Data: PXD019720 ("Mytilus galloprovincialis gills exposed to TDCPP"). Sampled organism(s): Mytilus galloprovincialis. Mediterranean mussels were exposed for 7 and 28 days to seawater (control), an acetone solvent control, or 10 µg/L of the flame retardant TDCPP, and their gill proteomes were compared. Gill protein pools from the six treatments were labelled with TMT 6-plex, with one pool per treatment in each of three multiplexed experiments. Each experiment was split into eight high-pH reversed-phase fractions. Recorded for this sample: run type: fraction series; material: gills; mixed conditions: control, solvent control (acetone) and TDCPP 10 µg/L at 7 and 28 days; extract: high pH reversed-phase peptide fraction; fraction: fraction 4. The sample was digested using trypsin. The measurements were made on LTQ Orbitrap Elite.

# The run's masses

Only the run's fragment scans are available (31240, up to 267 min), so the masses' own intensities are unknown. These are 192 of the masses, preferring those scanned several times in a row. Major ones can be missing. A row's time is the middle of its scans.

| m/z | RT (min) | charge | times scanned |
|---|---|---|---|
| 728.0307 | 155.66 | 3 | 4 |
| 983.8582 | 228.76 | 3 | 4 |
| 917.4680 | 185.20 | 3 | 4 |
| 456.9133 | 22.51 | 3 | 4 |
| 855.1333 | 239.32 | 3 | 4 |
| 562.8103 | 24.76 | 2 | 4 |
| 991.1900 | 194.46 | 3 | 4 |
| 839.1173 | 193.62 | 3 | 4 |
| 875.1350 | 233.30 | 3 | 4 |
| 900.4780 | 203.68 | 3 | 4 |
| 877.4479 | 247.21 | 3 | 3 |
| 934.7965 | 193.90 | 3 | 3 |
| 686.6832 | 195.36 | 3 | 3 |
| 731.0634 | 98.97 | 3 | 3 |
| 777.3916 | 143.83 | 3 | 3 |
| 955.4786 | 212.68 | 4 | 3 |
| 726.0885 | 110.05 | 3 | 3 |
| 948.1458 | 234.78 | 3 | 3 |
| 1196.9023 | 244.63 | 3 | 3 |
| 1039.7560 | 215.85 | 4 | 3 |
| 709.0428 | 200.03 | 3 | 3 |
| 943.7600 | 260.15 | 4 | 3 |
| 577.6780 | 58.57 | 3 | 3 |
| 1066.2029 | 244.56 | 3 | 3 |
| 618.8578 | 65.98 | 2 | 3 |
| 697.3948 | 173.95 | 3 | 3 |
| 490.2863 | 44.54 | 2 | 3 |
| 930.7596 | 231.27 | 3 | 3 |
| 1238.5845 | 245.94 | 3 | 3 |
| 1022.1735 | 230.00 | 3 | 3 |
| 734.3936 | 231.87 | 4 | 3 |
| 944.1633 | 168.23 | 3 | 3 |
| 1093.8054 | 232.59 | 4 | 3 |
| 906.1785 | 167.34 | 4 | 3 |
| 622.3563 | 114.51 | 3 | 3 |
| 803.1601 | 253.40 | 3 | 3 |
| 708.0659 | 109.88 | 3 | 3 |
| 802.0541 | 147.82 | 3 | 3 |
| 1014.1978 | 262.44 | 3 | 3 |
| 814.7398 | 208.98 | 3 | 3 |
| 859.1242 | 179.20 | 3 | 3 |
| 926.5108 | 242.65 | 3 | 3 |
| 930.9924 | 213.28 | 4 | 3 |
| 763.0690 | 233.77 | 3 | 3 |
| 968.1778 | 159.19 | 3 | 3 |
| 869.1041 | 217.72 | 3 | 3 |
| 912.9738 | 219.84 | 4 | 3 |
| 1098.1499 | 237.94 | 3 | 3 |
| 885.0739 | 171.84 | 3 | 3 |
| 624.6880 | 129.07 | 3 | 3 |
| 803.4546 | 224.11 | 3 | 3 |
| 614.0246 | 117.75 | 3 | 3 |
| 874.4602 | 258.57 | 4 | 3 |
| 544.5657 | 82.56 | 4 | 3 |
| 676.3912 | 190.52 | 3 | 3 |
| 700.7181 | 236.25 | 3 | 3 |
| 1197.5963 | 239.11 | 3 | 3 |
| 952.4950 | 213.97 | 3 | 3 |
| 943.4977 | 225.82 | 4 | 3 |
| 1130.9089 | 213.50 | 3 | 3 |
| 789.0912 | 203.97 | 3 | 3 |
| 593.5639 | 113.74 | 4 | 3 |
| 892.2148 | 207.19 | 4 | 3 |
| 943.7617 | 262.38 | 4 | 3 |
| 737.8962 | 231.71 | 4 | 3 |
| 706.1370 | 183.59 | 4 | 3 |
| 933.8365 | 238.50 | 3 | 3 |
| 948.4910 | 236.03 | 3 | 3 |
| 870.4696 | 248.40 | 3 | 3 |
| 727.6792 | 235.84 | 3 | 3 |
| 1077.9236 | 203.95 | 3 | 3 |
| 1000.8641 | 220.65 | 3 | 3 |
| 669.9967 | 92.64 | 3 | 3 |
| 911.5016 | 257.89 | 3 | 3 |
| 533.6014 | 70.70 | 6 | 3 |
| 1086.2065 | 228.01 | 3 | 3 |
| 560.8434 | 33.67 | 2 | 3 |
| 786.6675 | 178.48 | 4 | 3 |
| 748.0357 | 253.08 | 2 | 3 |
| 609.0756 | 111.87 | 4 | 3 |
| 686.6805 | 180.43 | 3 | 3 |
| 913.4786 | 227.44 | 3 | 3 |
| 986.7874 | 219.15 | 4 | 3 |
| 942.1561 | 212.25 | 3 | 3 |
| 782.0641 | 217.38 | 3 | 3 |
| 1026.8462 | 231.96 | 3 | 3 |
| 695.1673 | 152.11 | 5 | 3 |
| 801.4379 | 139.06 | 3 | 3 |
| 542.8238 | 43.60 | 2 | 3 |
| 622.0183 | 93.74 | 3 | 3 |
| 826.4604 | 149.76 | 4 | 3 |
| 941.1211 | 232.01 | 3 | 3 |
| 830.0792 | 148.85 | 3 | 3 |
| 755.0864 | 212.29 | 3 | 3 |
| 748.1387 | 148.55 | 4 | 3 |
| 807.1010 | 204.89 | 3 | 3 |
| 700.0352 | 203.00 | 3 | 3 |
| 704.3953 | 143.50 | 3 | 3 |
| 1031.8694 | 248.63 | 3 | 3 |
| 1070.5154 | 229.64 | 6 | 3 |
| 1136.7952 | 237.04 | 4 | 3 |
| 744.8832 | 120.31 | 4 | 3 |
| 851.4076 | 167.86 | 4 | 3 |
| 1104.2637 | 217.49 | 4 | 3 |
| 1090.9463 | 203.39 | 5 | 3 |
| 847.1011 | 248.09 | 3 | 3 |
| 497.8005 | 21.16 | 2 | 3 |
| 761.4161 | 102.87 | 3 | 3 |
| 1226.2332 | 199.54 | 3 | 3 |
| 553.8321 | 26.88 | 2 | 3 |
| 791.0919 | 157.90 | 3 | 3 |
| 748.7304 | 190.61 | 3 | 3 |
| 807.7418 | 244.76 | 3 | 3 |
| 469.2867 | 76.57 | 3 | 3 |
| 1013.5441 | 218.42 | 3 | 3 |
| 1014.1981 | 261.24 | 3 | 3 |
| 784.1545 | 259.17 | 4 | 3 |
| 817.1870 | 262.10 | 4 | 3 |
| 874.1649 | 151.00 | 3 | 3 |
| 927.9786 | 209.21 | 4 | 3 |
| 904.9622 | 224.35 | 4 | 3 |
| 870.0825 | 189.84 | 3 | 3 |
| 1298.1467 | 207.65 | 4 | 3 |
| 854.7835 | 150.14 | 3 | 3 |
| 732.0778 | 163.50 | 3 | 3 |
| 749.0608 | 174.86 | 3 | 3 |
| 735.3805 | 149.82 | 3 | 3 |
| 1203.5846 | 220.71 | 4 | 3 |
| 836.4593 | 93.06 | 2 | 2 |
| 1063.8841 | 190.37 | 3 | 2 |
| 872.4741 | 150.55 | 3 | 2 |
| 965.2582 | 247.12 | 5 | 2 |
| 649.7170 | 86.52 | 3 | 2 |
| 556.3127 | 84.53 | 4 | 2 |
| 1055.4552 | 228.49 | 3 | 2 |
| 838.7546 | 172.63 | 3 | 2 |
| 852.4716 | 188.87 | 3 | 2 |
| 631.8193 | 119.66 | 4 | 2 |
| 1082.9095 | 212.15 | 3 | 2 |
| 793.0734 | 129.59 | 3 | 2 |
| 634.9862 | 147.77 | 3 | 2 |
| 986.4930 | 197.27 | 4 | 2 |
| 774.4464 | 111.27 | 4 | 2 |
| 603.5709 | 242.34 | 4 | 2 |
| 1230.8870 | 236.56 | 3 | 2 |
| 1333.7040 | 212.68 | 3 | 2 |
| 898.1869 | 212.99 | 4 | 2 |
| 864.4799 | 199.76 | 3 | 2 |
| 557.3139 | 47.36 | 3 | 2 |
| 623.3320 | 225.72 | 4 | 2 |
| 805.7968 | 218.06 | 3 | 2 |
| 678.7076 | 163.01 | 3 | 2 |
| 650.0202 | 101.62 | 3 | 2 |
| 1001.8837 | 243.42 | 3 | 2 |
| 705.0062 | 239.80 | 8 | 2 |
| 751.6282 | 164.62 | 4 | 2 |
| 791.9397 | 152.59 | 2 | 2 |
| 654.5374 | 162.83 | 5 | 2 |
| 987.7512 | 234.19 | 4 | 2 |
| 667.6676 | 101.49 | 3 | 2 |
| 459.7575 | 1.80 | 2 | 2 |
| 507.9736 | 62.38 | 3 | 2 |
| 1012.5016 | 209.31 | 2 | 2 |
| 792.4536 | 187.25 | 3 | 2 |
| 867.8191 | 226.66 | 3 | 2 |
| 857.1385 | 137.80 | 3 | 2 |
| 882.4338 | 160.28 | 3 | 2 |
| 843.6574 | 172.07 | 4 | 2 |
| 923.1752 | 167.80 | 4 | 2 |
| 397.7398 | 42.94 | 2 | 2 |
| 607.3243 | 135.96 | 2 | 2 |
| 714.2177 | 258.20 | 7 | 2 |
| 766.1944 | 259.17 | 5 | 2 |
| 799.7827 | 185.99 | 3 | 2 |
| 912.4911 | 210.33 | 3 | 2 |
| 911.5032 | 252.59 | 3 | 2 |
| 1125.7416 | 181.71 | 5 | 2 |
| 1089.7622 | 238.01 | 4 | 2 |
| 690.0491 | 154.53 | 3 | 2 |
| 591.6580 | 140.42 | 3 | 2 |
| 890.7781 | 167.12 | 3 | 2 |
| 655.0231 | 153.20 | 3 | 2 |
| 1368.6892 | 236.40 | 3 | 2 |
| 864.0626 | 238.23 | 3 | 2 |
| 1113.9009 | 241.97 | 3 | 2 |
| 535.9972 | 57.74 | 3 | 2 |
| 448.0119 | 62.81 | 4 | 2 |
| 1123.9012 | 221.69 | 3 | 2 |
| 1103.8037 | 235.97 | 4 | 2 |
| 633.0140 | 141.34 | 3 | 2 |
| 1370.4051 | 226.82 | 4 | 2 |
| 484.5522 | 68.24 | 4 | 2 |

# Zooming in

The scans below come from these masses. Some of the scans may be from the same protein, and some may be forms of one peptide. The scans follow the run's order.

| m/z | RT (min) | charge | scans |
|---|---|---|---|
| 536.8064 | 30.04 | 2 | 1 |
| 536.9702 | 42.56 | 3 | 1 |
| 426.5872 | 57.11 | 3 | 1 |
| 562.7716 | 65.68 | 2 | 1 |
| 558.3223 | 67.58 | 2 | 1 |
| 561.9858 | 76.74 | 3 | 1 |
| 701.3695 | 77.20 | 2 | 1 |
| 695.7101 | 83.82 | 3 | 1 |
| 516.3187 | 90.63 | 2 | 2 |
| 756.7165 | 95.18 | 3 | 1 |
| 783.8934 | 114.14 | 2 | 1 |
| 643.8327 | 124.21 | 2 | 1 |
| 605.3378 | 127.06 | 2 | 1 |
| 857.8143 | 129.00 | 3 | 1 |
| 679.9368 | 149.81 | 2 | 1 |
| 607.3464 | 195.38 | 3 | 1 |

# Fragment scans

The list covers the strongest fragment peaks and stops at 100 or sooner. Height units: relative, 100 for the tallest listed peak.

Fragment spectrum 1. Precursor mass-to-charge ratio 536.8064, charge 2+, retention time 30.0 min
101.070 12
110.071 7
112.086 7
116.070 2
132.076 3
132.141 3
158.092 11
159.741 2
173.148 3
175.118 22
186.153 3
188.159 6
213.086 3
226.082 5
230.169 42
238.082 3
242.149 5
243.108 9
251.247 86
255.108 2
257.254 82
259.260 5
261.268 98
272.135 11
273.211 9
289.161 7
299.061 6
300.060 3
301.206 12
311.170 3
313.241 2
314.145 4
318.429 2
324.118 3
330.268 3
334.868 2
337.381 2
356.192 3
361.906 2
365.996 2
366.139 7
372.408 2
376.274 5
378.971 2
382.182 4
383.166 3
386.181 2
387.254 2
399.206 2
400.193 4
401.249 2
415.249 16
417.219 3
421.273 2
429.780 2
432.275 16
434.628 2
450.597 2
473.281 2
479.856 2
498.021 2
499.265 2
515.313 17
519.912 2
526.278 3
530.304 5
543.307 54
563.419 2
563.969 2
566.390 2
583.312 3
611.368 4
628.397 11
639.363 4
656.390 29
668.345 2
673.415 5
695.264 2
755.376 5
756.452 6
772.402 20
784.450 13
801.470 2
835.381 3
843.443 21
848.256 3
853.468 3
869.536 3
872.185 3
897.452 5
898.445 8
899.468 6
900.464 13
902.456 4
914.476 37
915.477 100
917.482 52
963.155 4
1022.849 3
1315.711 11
Top candidate: (tmt)-ANQLQNR
Match confidence: near certain
From: Wiskott-Aldrich syndrome protein family member (MGAL_10B027900, A0A8B6DZU2)
Assigned peaks:
101.070	imm. Q
112.086	imm. R-NH3
158.092	y1-NH3
175.118	y1
230.169	cleaved tag
272.135	y2-NH3
273.211	a1
289.161	y2
301.206	b1
356.192	int(NQL)
387.254	a2
399.206	y3-H2O
400.193	y3-NH3
415.249	b2
417.219	y3
515.313	a3
526.278	b3-NH3
530.304	y4
543.307	b3
628.397	a4
639.363	b4-NH3
656.390	b4
755.376	y6-NH3
756.452	a5
772.402	y6
784.450	b5

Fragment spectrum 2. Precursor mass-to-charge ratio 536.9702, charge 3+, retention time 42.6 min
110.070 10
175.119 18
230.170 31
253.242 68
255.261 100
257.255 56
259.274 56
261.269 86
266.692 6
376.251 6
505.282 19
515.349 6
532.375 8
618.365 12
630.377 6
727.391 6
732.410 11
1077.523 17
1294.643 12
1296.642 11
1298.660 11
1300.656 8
Top candidate: (tmt)-SSTLNTEDK(tmt)R
Match confidence: near certain
From: Myticalin C1 (A0A286RMV1)
Assigned peaks:
175.119	y1
230.170	cleaved tag
266.692	y2 2+
505.282	b3
515.349	y2-NH3
532.375	y2
618.365	b4
630.377	y3-NH3
732.410	b5
1077.523	b8

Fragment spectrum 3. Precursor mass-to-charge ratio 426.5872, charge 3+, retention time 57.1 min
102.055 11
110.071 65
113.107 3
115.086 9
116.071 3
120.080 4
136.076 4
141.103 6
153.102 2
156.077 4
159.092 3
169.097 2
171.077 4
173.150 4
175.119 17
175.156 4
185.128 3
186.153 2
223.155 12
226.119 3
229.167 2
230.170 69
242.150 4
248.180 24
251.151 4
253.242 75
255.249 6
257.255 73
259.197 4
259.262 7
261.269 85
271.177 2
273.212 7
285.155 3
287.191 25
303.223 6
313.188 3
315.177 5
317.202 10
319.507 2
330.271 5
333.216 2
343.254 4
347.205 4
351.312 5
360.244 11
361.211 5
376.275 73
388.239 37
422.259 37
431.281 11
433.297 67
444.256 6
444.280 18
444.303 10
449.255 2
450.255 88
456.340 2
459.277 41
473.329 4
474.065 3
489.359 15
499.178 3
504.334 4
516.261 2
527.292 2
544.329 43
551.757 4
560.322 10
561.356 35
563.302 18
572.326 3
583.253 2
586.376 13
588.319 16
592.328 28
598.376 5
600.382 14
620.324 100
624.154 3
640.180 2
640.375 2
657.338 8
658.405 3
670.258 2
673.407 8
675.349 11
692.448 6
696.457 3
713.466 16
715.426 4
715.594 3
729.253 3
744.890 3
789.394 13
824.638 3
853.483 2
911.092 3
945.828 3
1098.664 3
Top candidate: (tmt)-SAAESNLK(tmt)
Match confidence: near certain
From: aldehyde dehydrogenase (NAD(+)) (MGAL_10B044664, A0A8B6CHV9)
Assigned peaks:
102.055	imm. E
230.170	cleaved tag
317.202	b1
360.244	a2
376.275	y1
388.239	b2
431.281	a3
459.277	b3
489.359	y2
560.322	a4
586.376	y3-NH3
588.319	b4
657.338	b5-H2O
673.407	y4-NH3
675.349	b5
789.394	b6

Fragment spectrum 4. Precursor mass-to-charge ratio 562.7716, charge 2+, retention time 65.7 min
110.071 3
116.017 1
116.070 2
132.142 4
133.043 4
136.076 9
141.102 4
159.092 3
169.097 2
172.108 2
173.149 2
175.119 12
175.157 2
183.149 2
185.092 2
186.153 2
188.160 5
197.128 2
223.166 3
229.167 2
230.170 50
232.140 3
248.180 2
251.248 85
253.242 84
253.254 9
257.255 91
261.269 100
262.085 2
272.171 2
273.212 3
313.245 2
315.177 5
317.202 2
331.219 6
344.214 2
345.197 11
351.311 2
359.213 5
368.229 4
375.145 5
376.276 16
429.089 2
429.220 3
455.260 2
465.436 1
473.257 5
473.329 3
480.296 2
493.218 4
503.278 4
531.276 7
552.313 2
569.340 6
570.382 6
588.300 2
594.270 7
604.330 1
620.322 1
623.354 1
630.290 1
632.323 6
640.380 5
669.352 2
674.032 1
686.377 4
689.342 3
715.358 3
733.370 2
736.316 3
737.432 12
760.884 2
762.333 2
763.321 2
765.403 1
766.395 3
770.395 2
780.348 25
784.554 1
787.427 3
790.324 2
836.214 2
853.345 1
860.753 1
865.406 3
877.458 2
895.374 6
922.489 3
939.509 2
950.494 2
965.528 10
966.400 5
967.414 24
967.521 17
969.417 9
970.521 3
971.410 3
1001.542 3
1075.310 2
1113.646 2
Top candidate: (tmt)-DWTTC(cam)GR
Match confidence: very likely
From: Uncharacterized protein (MGAL_10B030363, A0A8B6CPB8)
Assigned peaks:
133.043	imm. C(cam)
159.092	imm. W
175.119	y1
230.170	cleaved tag
232.140	y2
317.202	a1
345.197	b1
375.145	y3-NH3
493.218	y4
503.278	a2
531.276	b2
594.270	y5
604.330	a3
632.323	b3
715.358	b4-H2O
733.370	b4
762.333	y6-H2O
763.321	y6-NH3
780.348	y6

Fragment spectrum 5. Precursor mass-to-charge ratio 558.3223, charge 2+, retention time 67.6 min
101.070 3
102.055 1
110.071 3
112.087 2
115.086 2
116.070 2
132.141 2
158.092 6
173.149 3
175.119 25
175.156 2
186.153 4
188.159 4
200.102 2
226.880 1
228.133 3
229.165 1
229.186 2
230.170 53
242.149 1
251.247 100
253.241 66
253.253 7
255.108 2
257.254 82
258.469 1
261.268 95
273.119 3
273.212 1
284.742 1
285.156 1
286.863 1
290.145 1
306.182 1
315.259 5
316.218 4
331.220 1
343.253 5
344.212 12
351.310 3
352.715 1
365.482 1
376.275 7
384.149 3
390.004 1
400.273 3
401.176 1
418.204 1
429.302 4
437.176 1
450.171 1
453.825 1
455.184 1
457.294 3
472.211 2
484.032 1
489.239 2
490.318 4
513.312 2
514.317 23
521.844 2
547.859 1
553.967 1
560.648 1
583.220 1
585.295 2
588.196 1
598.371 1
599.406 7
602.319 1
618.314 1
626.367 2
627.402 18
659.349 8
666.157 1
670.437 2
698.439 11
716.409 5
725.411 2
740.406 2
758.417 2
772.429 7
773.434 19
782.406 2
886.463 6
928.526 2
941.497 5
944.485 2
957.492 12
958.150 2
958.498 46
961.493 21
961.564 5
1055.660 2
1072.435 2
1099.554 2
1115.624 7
Top candidate: (tmt)-NLGIAQDR
Match confidence: near certain
From: L-dopachrome isomerase (MGAL_10B024799, A0A8B6E3V3)
Assigned peaks:
101.070	imm. Q
112.087	imm. R-NH3
158.092	y1-NH3
175.119	y1
230.170	cleaved tag
273.119	y2-NH3
290.145	y2
316.218	a1
344.212	b1
401.176	y3-NH3
418.204	y3
429.302	a2
457.294	b2
472.211	y4-NH3
489.239	y4
514.317	b3
585.295	y5-NH3
599.406	a4
602.319	y5
627.402	b4
659.349	y6
698.439	b5
772.429	y7

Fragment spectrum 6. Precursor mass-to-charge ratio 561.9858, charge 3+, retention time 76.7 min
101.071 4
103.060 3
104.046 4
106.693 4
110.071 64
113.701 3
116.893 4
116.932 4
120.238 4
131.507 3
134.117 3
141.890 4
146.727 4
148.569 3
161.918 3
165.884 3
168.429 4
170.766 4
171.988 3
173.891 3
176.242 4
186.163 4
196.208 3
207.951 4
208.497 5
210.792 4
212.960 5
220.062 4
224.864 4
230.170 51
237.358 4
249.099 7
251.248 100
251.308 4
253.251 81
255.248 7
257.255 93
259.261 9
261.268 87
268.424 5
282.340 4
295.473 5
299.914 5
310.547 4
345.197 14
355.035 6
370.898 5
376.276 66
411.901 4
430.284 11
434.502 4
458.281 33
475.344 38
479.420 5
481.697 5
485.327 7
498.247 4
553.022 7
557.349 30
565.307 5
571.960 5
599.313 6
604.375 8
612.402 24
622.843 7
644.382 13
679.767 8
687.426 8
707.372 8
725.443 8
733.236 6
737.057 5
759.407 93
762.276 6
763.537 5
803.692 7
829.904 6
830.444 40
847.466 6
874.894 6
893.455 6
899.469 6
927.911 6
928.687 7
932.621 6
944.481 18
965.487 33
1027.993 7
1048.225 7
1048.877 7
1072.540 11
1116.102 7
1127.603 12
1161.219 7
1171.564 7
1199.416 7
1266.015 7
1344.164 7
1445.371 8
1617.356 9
Top candidate: (tmt)-DLVSDANQHVK(tmt)
Match confidence: near certain
From: Serine/threonine-protein phosphatase 2A regulatory subunit A (MGAL_10B028679, A0A8B6HB25)
Assigned peaks:
101.071	imm. Q
110.071	imm. H
230.170	cleaved tag
345.197	b1
376.276	y1
430.284	a2
458.281	b2
475.344	y2
557.349	b3
612.402	y3
644.382	b4
759.407	b5
830.444	b6
944.481	b7
1072.540	b8
1127.603	y8

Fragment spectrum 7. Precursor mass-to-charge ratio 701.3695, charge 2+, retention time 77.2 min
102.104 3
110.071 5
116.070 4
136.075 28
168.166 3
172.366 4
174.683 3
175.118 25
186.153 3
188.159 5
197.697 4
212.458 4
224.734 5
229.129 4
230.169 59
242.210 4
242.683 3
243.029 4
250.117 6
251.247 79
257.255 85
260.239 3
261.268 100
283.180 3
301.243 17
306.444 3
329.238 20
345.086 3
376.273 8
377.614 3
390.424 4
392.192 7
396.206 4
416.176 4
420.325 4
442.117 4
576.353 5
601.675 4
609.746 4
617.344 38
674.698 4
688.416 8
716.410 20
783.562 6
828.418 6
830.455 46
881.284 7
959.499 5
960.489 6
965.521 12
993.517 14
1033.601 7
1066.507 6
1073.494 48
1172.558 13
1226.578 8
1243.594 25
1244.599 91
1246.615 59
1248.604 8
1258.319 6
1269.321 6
Top candidate: (tmt)-VSSNVNYYAR
Match confidence: likely
From: Uncharacterized protein (MGAL_10B012551, A0A8B6H523), if the peptide is right
Assigned peaks:
136.075	imm. Y
175.118	y1
229.129	y2-NH3
230.169	cleaved tag
301.243	a1
329.238	b1
392.192	y3-NH3
617.344	b4
688.416	a5
716.410	b5
830.455	b6
965.521	a7
993.517	b7
1073.494	y9

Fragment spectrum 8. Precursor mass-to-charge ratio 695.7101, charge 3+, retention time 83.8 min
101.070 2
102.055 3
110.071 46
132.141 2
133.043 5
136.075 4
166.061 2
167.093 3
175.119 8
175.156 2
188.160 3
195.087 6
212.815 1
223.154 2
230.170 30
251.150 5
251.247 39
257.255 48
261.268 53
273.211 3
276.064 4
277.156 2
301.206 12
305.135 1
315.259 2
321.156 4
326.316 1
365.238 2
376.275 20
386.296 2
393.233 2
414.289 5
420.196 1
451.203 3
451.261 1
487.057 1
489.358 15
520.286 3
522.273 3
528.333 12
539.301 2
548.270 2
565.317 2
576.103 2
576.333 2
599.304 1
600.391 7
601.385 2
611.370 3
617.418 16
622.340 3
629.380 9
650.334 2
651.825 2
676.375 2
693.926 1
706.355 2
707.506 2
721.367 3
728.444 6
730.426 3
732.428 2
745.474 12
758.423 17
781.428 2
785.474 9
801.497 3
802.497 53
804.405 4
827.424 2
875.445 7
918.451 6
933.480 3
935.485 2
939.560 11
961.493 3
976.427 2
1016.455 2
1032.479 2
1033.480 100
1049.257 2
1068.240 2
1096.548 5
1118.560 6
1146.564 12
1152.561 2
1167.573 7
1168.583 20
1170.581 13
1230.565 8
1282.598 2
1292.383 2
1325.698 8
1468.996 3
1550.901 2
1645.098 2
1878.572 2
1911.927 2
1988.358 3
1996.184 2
Top candidate: (tmt)-AINTEC(cam)DIHGQQLK(tmt)
Match confidence: near certain
From: B box-type domain-containing protein (MGAL_10B005205, A0A8B6CG02)
Assigned peaks:
101.070	imm. Q
102.055	imm. E
110.071	imm. H
133.043	imm. C(cam)
167.093	int(HG-CO)
195.087	int(HG)
223.154	int(IH-CO)
230.170	cleaved tag
251.150	int(IH)
273.211	a1
276.064	int(C(cam)D)
301.206	b1
376.275	y1
386.296	a2
414.289	b2
451.203	int(HGQQ)
489.358	y2
528.333	b3
600.391	y3-NH3
601.385	a4
611.370	b4-H2O
617.418	y3
629.380	b4
728.444	y4-NH3
730.426	a5
745.474	y4
758.423	b5
785.474	y5-NH3
802.497	y5
918.451	b6
939.560	y6
1016.455	b7-NH3
1033.480	b7
1146.564	b8

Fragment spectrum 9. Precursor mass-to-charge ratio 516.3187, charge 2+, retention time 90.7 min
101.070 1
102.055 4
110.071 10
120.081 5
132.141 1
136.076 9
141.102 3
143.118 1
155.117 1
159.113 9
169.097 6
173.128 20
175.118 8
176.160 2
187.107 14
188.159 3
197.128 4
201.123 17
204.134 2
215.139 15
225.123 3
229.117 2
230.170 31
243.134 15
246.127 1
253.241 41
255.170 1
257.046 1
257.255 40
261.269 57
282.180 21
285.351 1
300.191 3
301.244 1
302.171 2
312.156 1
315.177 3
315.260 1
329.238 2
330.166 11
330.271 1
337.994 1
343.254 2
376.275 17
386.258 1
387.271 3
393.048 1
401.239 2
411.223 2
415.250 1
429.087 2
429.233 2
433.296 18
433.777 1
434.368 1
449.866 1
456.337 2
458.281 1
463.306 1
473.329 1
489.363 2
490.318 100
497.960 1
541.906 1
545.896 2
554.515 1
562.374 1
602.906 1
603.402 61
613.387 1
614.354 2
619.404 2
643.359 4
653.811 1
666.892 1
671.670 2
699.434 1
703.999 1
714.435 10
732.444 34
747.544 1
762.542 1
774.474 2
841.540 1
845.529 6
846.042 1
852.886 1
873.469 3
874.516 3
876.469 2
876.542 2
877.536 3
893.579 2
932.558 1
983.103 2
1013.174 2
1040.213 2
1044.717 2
Top candidate: VSLELGGK(tmt)
Match confidence: near certain
From: aldehyde dehydrogenase (NAD(+)) (MGAL_10B044664, A0A8B6CHV9)
Assigned peaks:
102.055	imm. E
159.113	a2
169.097	b2-H2O
173.128	int(SL-CO)
187.107	b2
201.123	int(SL)
215.139	int(LE-CO)
225.123	int(LE-H2O)
230.170	cleaved tag
243.134	int(LE)
282.180	b3-H2O
300.191	b3
312.156	int(SLE-H2O)
330.166	int(SLE)
376.275	y1
401.239	a4
411.223	b4-H2O
429.233	b4
433.296	y2
490.318	y3
603.402	y4
714.435	y5-H2O
732.444	y5
845.529	y6
932.558	y7

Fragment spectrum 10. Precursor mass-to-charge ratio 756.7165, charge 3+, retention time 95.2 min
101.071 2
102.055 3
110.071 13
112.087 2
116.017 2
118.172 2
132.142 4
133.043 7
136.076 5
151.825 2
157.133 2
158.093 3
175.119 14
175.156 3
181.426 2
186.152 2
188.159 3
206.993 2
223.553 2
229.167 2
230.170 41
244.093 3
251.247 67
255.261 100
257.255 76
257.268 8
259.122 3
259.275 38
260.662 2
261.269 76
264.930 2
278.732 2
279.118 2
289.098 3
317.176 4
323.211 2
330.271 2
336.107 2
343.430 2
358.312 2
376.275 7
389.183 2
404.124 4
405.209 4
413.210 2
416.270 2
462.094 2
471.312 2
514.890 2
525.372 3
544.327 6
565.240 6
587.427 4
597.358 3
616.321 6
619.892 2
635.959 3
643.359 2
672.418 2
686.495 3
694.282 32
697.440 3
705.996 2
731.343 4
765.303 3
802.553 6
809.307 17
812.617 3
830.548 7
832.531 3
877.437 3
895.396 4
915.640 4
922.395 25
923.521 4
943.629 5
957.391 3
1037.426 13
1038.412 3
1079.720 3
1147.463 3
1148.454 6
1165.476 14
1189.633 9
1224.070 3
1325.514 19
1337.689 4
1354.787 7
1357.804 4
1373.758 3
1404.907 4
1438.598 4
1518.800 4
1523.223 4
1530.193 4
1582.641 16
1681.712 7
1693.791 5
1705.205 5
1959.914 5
Top candidate: (tmt)-K(tmt)VGSLC(cam)QDIDEC(cam)TER
Match confidence: near certain
From: Uncharacterized protein (MGAL_10B012551, A0A8B6H523)
Assigned peaks:
101.071	imm. Q
102.055	imm. E
112.087	imm. R-NH3
133.043	imm. C(cam)
158.093	y1-NH3
175.119	y1
230.170	cleaved tag
404.124	int(C(cam)QD)
405.209	y3
565.240	y4
587.427	b1
686.495	b2
694.282	y5
802.553	a4
809.307	y6
830.548	b4
915.640	a5
922.395	y7
943.629	b5
1037.426	y8
1147.463	y9-H2O
1148.454	y9-NH3
1165.476	y9
1325.514	y10
1438.598	y11
1582.641	y13
1681.712	y14

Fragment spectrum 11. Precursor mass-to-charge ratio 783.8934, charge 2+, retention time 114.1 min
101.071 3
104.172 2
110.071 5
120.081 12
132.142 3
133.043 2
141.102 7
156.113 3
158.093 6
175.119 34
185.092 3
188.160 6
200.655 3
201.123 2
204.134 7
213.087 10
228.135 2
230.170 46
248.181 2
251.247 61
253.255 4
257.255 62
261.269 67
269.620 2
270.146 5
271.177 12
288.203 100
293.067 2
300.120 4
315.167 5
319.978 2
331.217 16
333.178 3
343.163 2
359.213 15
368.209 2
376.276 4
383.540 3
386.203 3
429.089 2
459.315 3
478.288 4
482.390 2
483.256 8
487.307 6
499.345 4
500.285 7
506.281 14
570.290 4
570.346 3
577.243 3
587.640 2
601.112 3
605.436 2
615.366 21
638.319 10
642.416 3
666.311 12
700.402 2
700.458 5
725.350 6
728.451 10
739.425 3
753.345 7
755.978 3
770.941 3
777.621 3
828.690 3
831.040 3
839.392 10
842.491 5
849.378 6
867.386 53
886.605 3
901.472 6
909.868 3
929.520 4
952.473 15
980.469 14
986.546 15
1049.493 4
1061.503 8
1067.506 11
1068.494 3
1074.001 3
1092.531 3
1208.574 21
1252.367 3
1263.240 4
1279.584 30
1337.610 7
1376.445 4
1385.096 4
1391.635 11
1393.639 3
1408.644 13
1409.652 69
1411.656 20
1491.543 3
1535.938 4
Top candidate: (tmt)-EFC(cam)SNLSPDIR
Match confidence: near certain
From: Serine/threonine-protein phosphatase 2A regulatory subunit A (MGAL_10B028679, A0A8B6HB25)
Assigned peaks:
120.081	imm. F
133.043	imm. C(cam)
158.093	y1-NH3
175.119	y1
230.170	cleaved tag
271.177	y2-NH3
288.203	y2
300.120	int(SPD)
315.167	int(SNL)
331.217	a1
359.213	b1
386.203	y3-NH3
478.288	a2
483.256	y4-NH3
500.285	y4
506.281	b2
570.290	y5-NH3
638.319	a3
666.311	b3
700.402	y6
725.350	a4
753.345	b4
839.392	a5
849.378	b5-H2O
867.386	b5
901.472	y8
952.473	a6
980.469	b6
1049.493	b7-H2O
1061.503	y9
1067.506	b7
1208.574	y10
1279.584	b9

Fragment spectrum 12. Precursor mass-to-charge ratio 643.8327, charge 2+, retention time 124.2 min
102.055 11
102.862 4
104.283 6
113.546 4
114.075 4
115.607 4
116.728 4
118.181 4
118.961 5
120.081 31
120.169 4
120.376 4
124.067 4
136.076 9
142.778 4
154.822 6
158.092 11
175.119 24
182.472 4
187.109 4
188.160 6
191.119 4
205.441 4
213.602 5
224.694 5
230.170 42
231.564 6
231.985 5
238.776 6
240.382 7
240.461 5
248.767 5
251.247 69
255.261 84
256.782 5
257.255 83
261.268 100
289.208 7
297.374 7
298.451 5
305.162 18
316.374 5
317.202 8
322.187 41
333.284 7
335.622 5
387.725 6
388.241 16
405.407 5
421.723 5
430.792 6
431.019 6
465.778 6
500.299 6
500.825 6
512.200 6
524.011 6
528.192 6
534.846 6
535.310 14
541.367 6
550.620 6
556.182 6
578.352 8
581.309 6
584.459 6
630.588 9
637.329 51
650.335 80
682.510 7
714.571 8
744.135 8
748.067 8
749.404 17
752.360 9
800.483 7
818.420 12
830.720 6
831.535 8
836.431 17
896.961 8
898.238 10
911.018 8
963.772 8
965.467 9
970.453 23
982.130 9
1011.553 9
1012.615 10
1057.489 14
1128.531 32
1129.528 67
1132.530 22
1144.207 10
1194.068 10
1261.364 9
Top candidate: (tmt)-SAFDVSEFR
Match confidence: near certain
From: Uncharacterized protein (MGAL_10B012551, A0A8B6H523)
Assigned peaks:
102.055	imm. E
120.081	imm. F
158.092	y1-NH3
175.119	y1
230.170	cleaved tag
289.208	a1
305.162	y2-NH3
317.202	b1
322.187	y2
388.241	b2
535.310	b3
637.329	y5
650.335	b4
749.404	b5
752.360	y6
818.420	b6-H2O
836.431	b6
965.467	b7
970.453	y8

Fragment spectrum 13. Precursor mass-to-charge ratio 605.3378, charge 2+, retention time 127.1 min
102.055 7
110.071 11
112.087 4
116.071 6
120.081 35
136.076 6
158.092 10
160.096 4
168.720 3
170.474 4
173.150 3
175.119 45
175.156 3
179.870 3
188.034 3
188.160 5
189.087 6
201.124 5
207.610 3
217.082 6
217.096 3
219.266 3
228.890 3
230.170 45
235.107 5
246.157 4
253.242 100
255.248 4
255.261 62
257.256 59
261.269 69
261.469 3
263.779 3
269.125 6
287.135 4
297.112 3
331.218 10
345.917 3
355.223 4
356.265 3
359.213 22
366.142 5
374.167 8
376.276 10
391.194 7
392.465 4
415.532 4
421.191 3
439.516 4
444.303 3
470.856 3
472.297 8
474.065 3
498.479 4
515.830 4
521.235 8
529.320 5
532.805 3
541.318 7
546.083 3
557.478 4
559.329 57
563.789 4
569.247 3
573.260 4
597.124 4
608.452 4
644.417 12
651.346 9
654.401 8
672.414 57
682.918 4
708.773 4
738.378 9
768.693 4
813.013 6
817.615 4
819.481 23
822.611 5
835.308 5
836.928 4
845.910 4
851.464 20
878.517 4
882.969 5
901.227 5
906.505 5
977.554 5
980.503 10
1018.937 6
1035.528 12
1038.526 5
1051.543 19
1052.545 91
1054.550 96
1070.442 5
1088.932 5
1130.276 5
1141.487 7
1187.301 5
Top candidate: (tmt)-ELSLFTDR
Match confidence: near certain
From: a variant or close relative of Uncharacterized protein (MGAL_10B012551, A0A8B6H523)
Assigned peaks:
102.055	imm. E
112.087	imm. R-NH3
120.081	imm. F
158.092	y1-NH3
175.119	y1
230.170	cleaved tag
331.218	a1
359.213	b1
374.167	y3-NH3
391.194	y3
444.303	a2
472.297	b2
521.235	y4-NH3
541.318	b3-H2O
559.329	b3
644.417	a4
651.346	y5
654.401	b4-H2O
672.414	b4
738.378	y6
819.481	b5
851.464	y7

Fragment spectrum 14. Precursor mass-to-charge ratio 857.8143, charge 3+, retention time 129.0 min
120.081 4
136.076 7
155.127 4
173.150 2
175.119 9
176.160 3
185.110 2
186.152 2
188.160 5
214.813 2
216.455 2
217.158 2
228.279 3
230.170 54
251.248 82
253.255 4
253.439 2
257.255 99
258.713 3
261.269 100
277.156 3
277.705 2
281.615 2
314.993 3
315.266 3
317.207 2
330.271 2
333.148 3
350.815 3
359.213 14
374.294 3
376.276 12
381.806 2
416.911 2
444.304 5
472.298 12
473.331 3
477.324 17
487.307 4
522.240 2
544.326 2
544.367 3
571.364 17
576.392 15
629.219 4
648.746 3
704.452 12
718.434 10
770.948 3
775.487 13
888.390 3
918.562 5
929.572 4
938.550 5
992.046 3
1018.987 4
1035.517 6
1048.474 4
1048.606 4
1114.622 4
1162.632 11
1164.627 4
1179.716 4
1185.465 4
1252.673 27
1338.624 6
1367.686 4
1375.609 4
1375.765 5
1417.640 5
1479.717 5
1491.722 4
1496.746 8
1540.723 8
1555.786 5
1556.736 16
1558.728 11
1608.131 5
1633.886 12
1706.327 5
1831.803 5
Top candidate: (tmt)-ELVFK(tmt)EDGQEYAQVTK(tmt)
Match confidence: near certain
From: Eukaryotic translation initiation factor 4C (MGAL_10B047813, A0A8B6ERN5)
Assigned peaks:
120.081	imm. F
136.076	imm. Y
230.170	cleaved tag
359.213	b1
376.276	y1
444.304	a2
472.298	b2
477.324	y2
571.364	b3
576.392	y3
704.452	y4
718.434	b4
775.487	y5
938.550	y6
1252.673	y9
1479.717	y11-NH3
1496.746	y11
1633.886	b10

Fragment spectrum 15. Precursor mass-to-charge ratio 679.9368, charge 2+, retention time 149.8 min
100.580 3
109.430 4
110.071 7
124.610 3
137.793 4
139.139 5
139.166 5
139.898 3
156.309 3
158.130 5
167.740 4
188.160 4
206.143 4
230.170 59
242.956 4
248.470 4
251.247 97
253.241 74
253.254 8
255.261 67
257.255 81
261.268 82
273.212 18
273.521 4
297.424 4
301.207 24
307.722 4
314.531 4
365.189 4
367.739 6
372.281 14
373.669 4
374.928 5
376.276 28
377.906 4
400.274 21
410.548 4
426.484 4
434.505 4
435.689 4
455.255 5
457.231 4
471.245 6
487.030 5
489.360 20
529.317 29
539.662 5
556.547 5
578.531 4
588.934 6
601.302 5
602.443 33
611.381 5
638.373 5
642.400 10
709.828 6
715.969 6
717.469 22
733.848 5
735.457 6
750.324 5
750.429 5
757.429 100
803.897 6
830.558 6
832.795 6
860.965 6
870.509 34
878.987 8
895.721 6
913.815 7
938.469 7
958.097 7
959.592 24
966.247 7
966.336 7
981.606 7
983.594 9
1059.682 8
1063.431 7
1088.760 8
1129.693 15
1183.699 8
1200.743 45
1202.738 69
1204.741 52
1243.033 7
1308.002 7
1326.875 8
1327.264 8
Top candidate: (tmt)-AVELDILK(tmt)
Match confidence: near certain
From: Serine/threonine-protein phosphatase 2A regulatory subunit A (MGAL_10B028679, A0A8B6HB25)
Assigned peaks:
230.170	cleaved tag
273.212	a1
301.207	b1
372.281	a2
376.276	y1
400.274	b2
457.231	int(VELD)
471.245	int(ELDI)
489.360	y2
529.317	b3
602.443	y3
642.400	b4
717.469	y4
757.429	b5
830.558	y5
870.509	b6
959.592	y6
983.594	b7

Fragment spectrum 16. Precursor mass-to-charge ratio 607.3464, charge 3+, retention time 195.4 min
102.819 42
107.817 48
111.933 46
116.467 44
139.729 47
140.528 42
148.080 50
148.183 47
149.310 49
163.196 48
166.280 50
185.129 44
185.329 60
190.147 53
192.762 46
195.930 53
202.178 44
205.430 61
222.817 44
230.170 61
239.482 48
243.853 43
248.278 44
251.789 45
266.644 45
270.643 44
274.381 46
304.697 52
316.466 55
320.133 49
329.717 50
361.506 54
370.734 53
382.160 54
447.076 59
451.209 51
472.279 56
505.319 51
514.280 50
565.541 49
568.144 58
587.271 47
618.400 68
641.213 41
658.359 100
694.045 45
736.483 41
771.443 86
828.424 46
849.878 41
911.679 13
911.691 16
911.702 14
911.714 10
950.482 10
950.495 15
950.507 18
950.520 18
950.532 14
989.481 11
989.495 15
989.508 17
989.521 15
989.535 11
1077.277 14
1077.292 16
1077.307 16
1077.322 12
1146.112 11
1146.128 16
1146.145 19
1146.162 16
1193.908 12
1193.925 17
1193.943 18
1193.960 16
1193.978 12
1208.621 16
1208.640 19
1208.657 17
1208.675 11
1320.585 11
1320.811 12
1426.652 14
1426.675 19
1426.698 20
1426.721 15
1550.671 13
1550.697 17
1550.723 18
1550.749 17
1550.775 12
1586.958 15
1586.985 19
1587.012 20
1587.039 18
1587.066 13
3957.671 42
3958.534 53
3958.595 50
Top candidate: (tmt)-DVVDIVC(cam)TALEK(tmt)
Match confidence: very likely
From: Adenosine deaminase (MGAL_10B079906, A0A8B6FHJ8)
Assigned peaks:
230.170	cleaved tag
505.319	y2
618.400	y3
658.359	b4
771.443	b5
950.520	y6

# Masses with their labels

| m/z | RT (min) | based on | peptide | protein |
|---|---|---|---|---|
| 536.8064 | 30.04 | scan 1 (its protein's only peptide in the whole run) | (tmt)-ANQLQNR | Wiskott-Aldrich syndrome protein family member (A0A8B6DZU2) (rests on one peptide) |
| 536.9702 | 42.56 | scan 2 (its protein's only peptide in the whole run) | (tmt)-SSTLNTEDK(tmt)R | Myticalin C1 (A0A286RMV1) (rests on one peptide) |
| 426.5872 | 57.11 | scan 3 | (tmt)-SAAESNLK(tmt) | aldehyde dehydrogenase (NAD(+)) (A0A8B6CHV9) |
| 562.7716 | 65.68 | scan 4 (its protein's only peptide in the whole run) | (tmt)-DWTTC(cam)GR | Uncharacterized protein (A0A8B6CPB8) (rests on one peptide) |
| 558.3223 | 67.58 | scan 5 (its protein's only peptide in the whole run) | (tmt)-NLGIAQDR | L-dopachrome isomerase (A0A8B6E3V3) (rests on one peptide) |
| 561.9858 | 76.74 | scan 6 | (tmt)-DLVSDANQHVK(tmt) | Serine/threonine-protein phosphatase 2A regulatory subunit A (A0A8B6HB25) |
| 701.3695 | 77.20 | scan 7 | (tmt)-VSSNVNYYAR (uncertain) | Uncharacterized protein (A0A8B6H523), if the peptide is right |
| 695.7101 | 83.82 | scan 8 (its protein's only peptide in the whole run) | (tmt)-AINTEC(cam)DIHGQQLK(tmt) | B box-type domain-containing protein (A0A8B6CG02) (rests on one peptide) |
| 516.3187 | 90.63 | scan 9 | VSLELGGK(tmt) | aldehyde dehydrogenase (NAD(+)) (A0A8B6CHV9) |
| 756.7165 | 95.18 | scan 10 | (tmt)-K(tmt)VGSLC(cam)QDIDEC(cam)TER | Uncharacterized protein (A0A8B6H523) |
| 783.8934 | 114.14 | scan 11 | (tmt)-EFC(cam)SNLSPDIR | Serine/threonine-protein phosphatase 2A regulatory subunit A (A0A8B6HB25) |
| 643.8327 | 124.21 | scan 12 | (tmt)-SAFDVSEFR | Uncharacterized protein (A0A8B6H523) |
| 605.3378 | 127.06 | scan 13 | (tmt)-ELSLFTDR | a variant or close relative of Uncharacterized protein (A0A8B6H523) |
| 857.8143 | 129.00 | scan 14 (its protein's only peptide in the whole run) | (tmt)-ELVFK(tmt)EDGQEYAQVTK(tmt) | Eukaryotic translation initiation factor 4C (A0A8B6ERN5) (rests on one peptide) |
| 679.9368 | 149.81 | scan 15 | (tmt)-AVELDILK(tmt) | Serine/threonine-protein phosphatase 2A regulatory subunit A (A0A8B6HB25) |
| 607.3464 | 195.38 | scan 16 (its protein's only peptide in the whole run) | (tmt)-DVVDIVC(cam)TALEK(tmt) | Adenosine deaminase (A0A8B6FHJ8) (rests on one peptide) |

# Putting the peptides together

- Scans 3 and 9: 2 peptides of aldehyde dehydrogenase (NAD(+)) (MGAL_10B044664, A0A8B6CHV9). These scans cover residues 126-133 and 135-142 of its 358 residues.
- Scans 6, 11 and 15: 3 peptides of Serine/threonine-protein phosphatase 2A regulatory subunit A (MGAL_10B028679, A0A8B6HB25). These scans cover residues 196-203, 309-319 and 333-343 of its 590 residues.
- Scans 10, 12 and 13: 3 peptides of Uncharacterized protein (MGAL_10B012551, A0A8B6H523) or of its close relatives. Scan 7 may belong here too.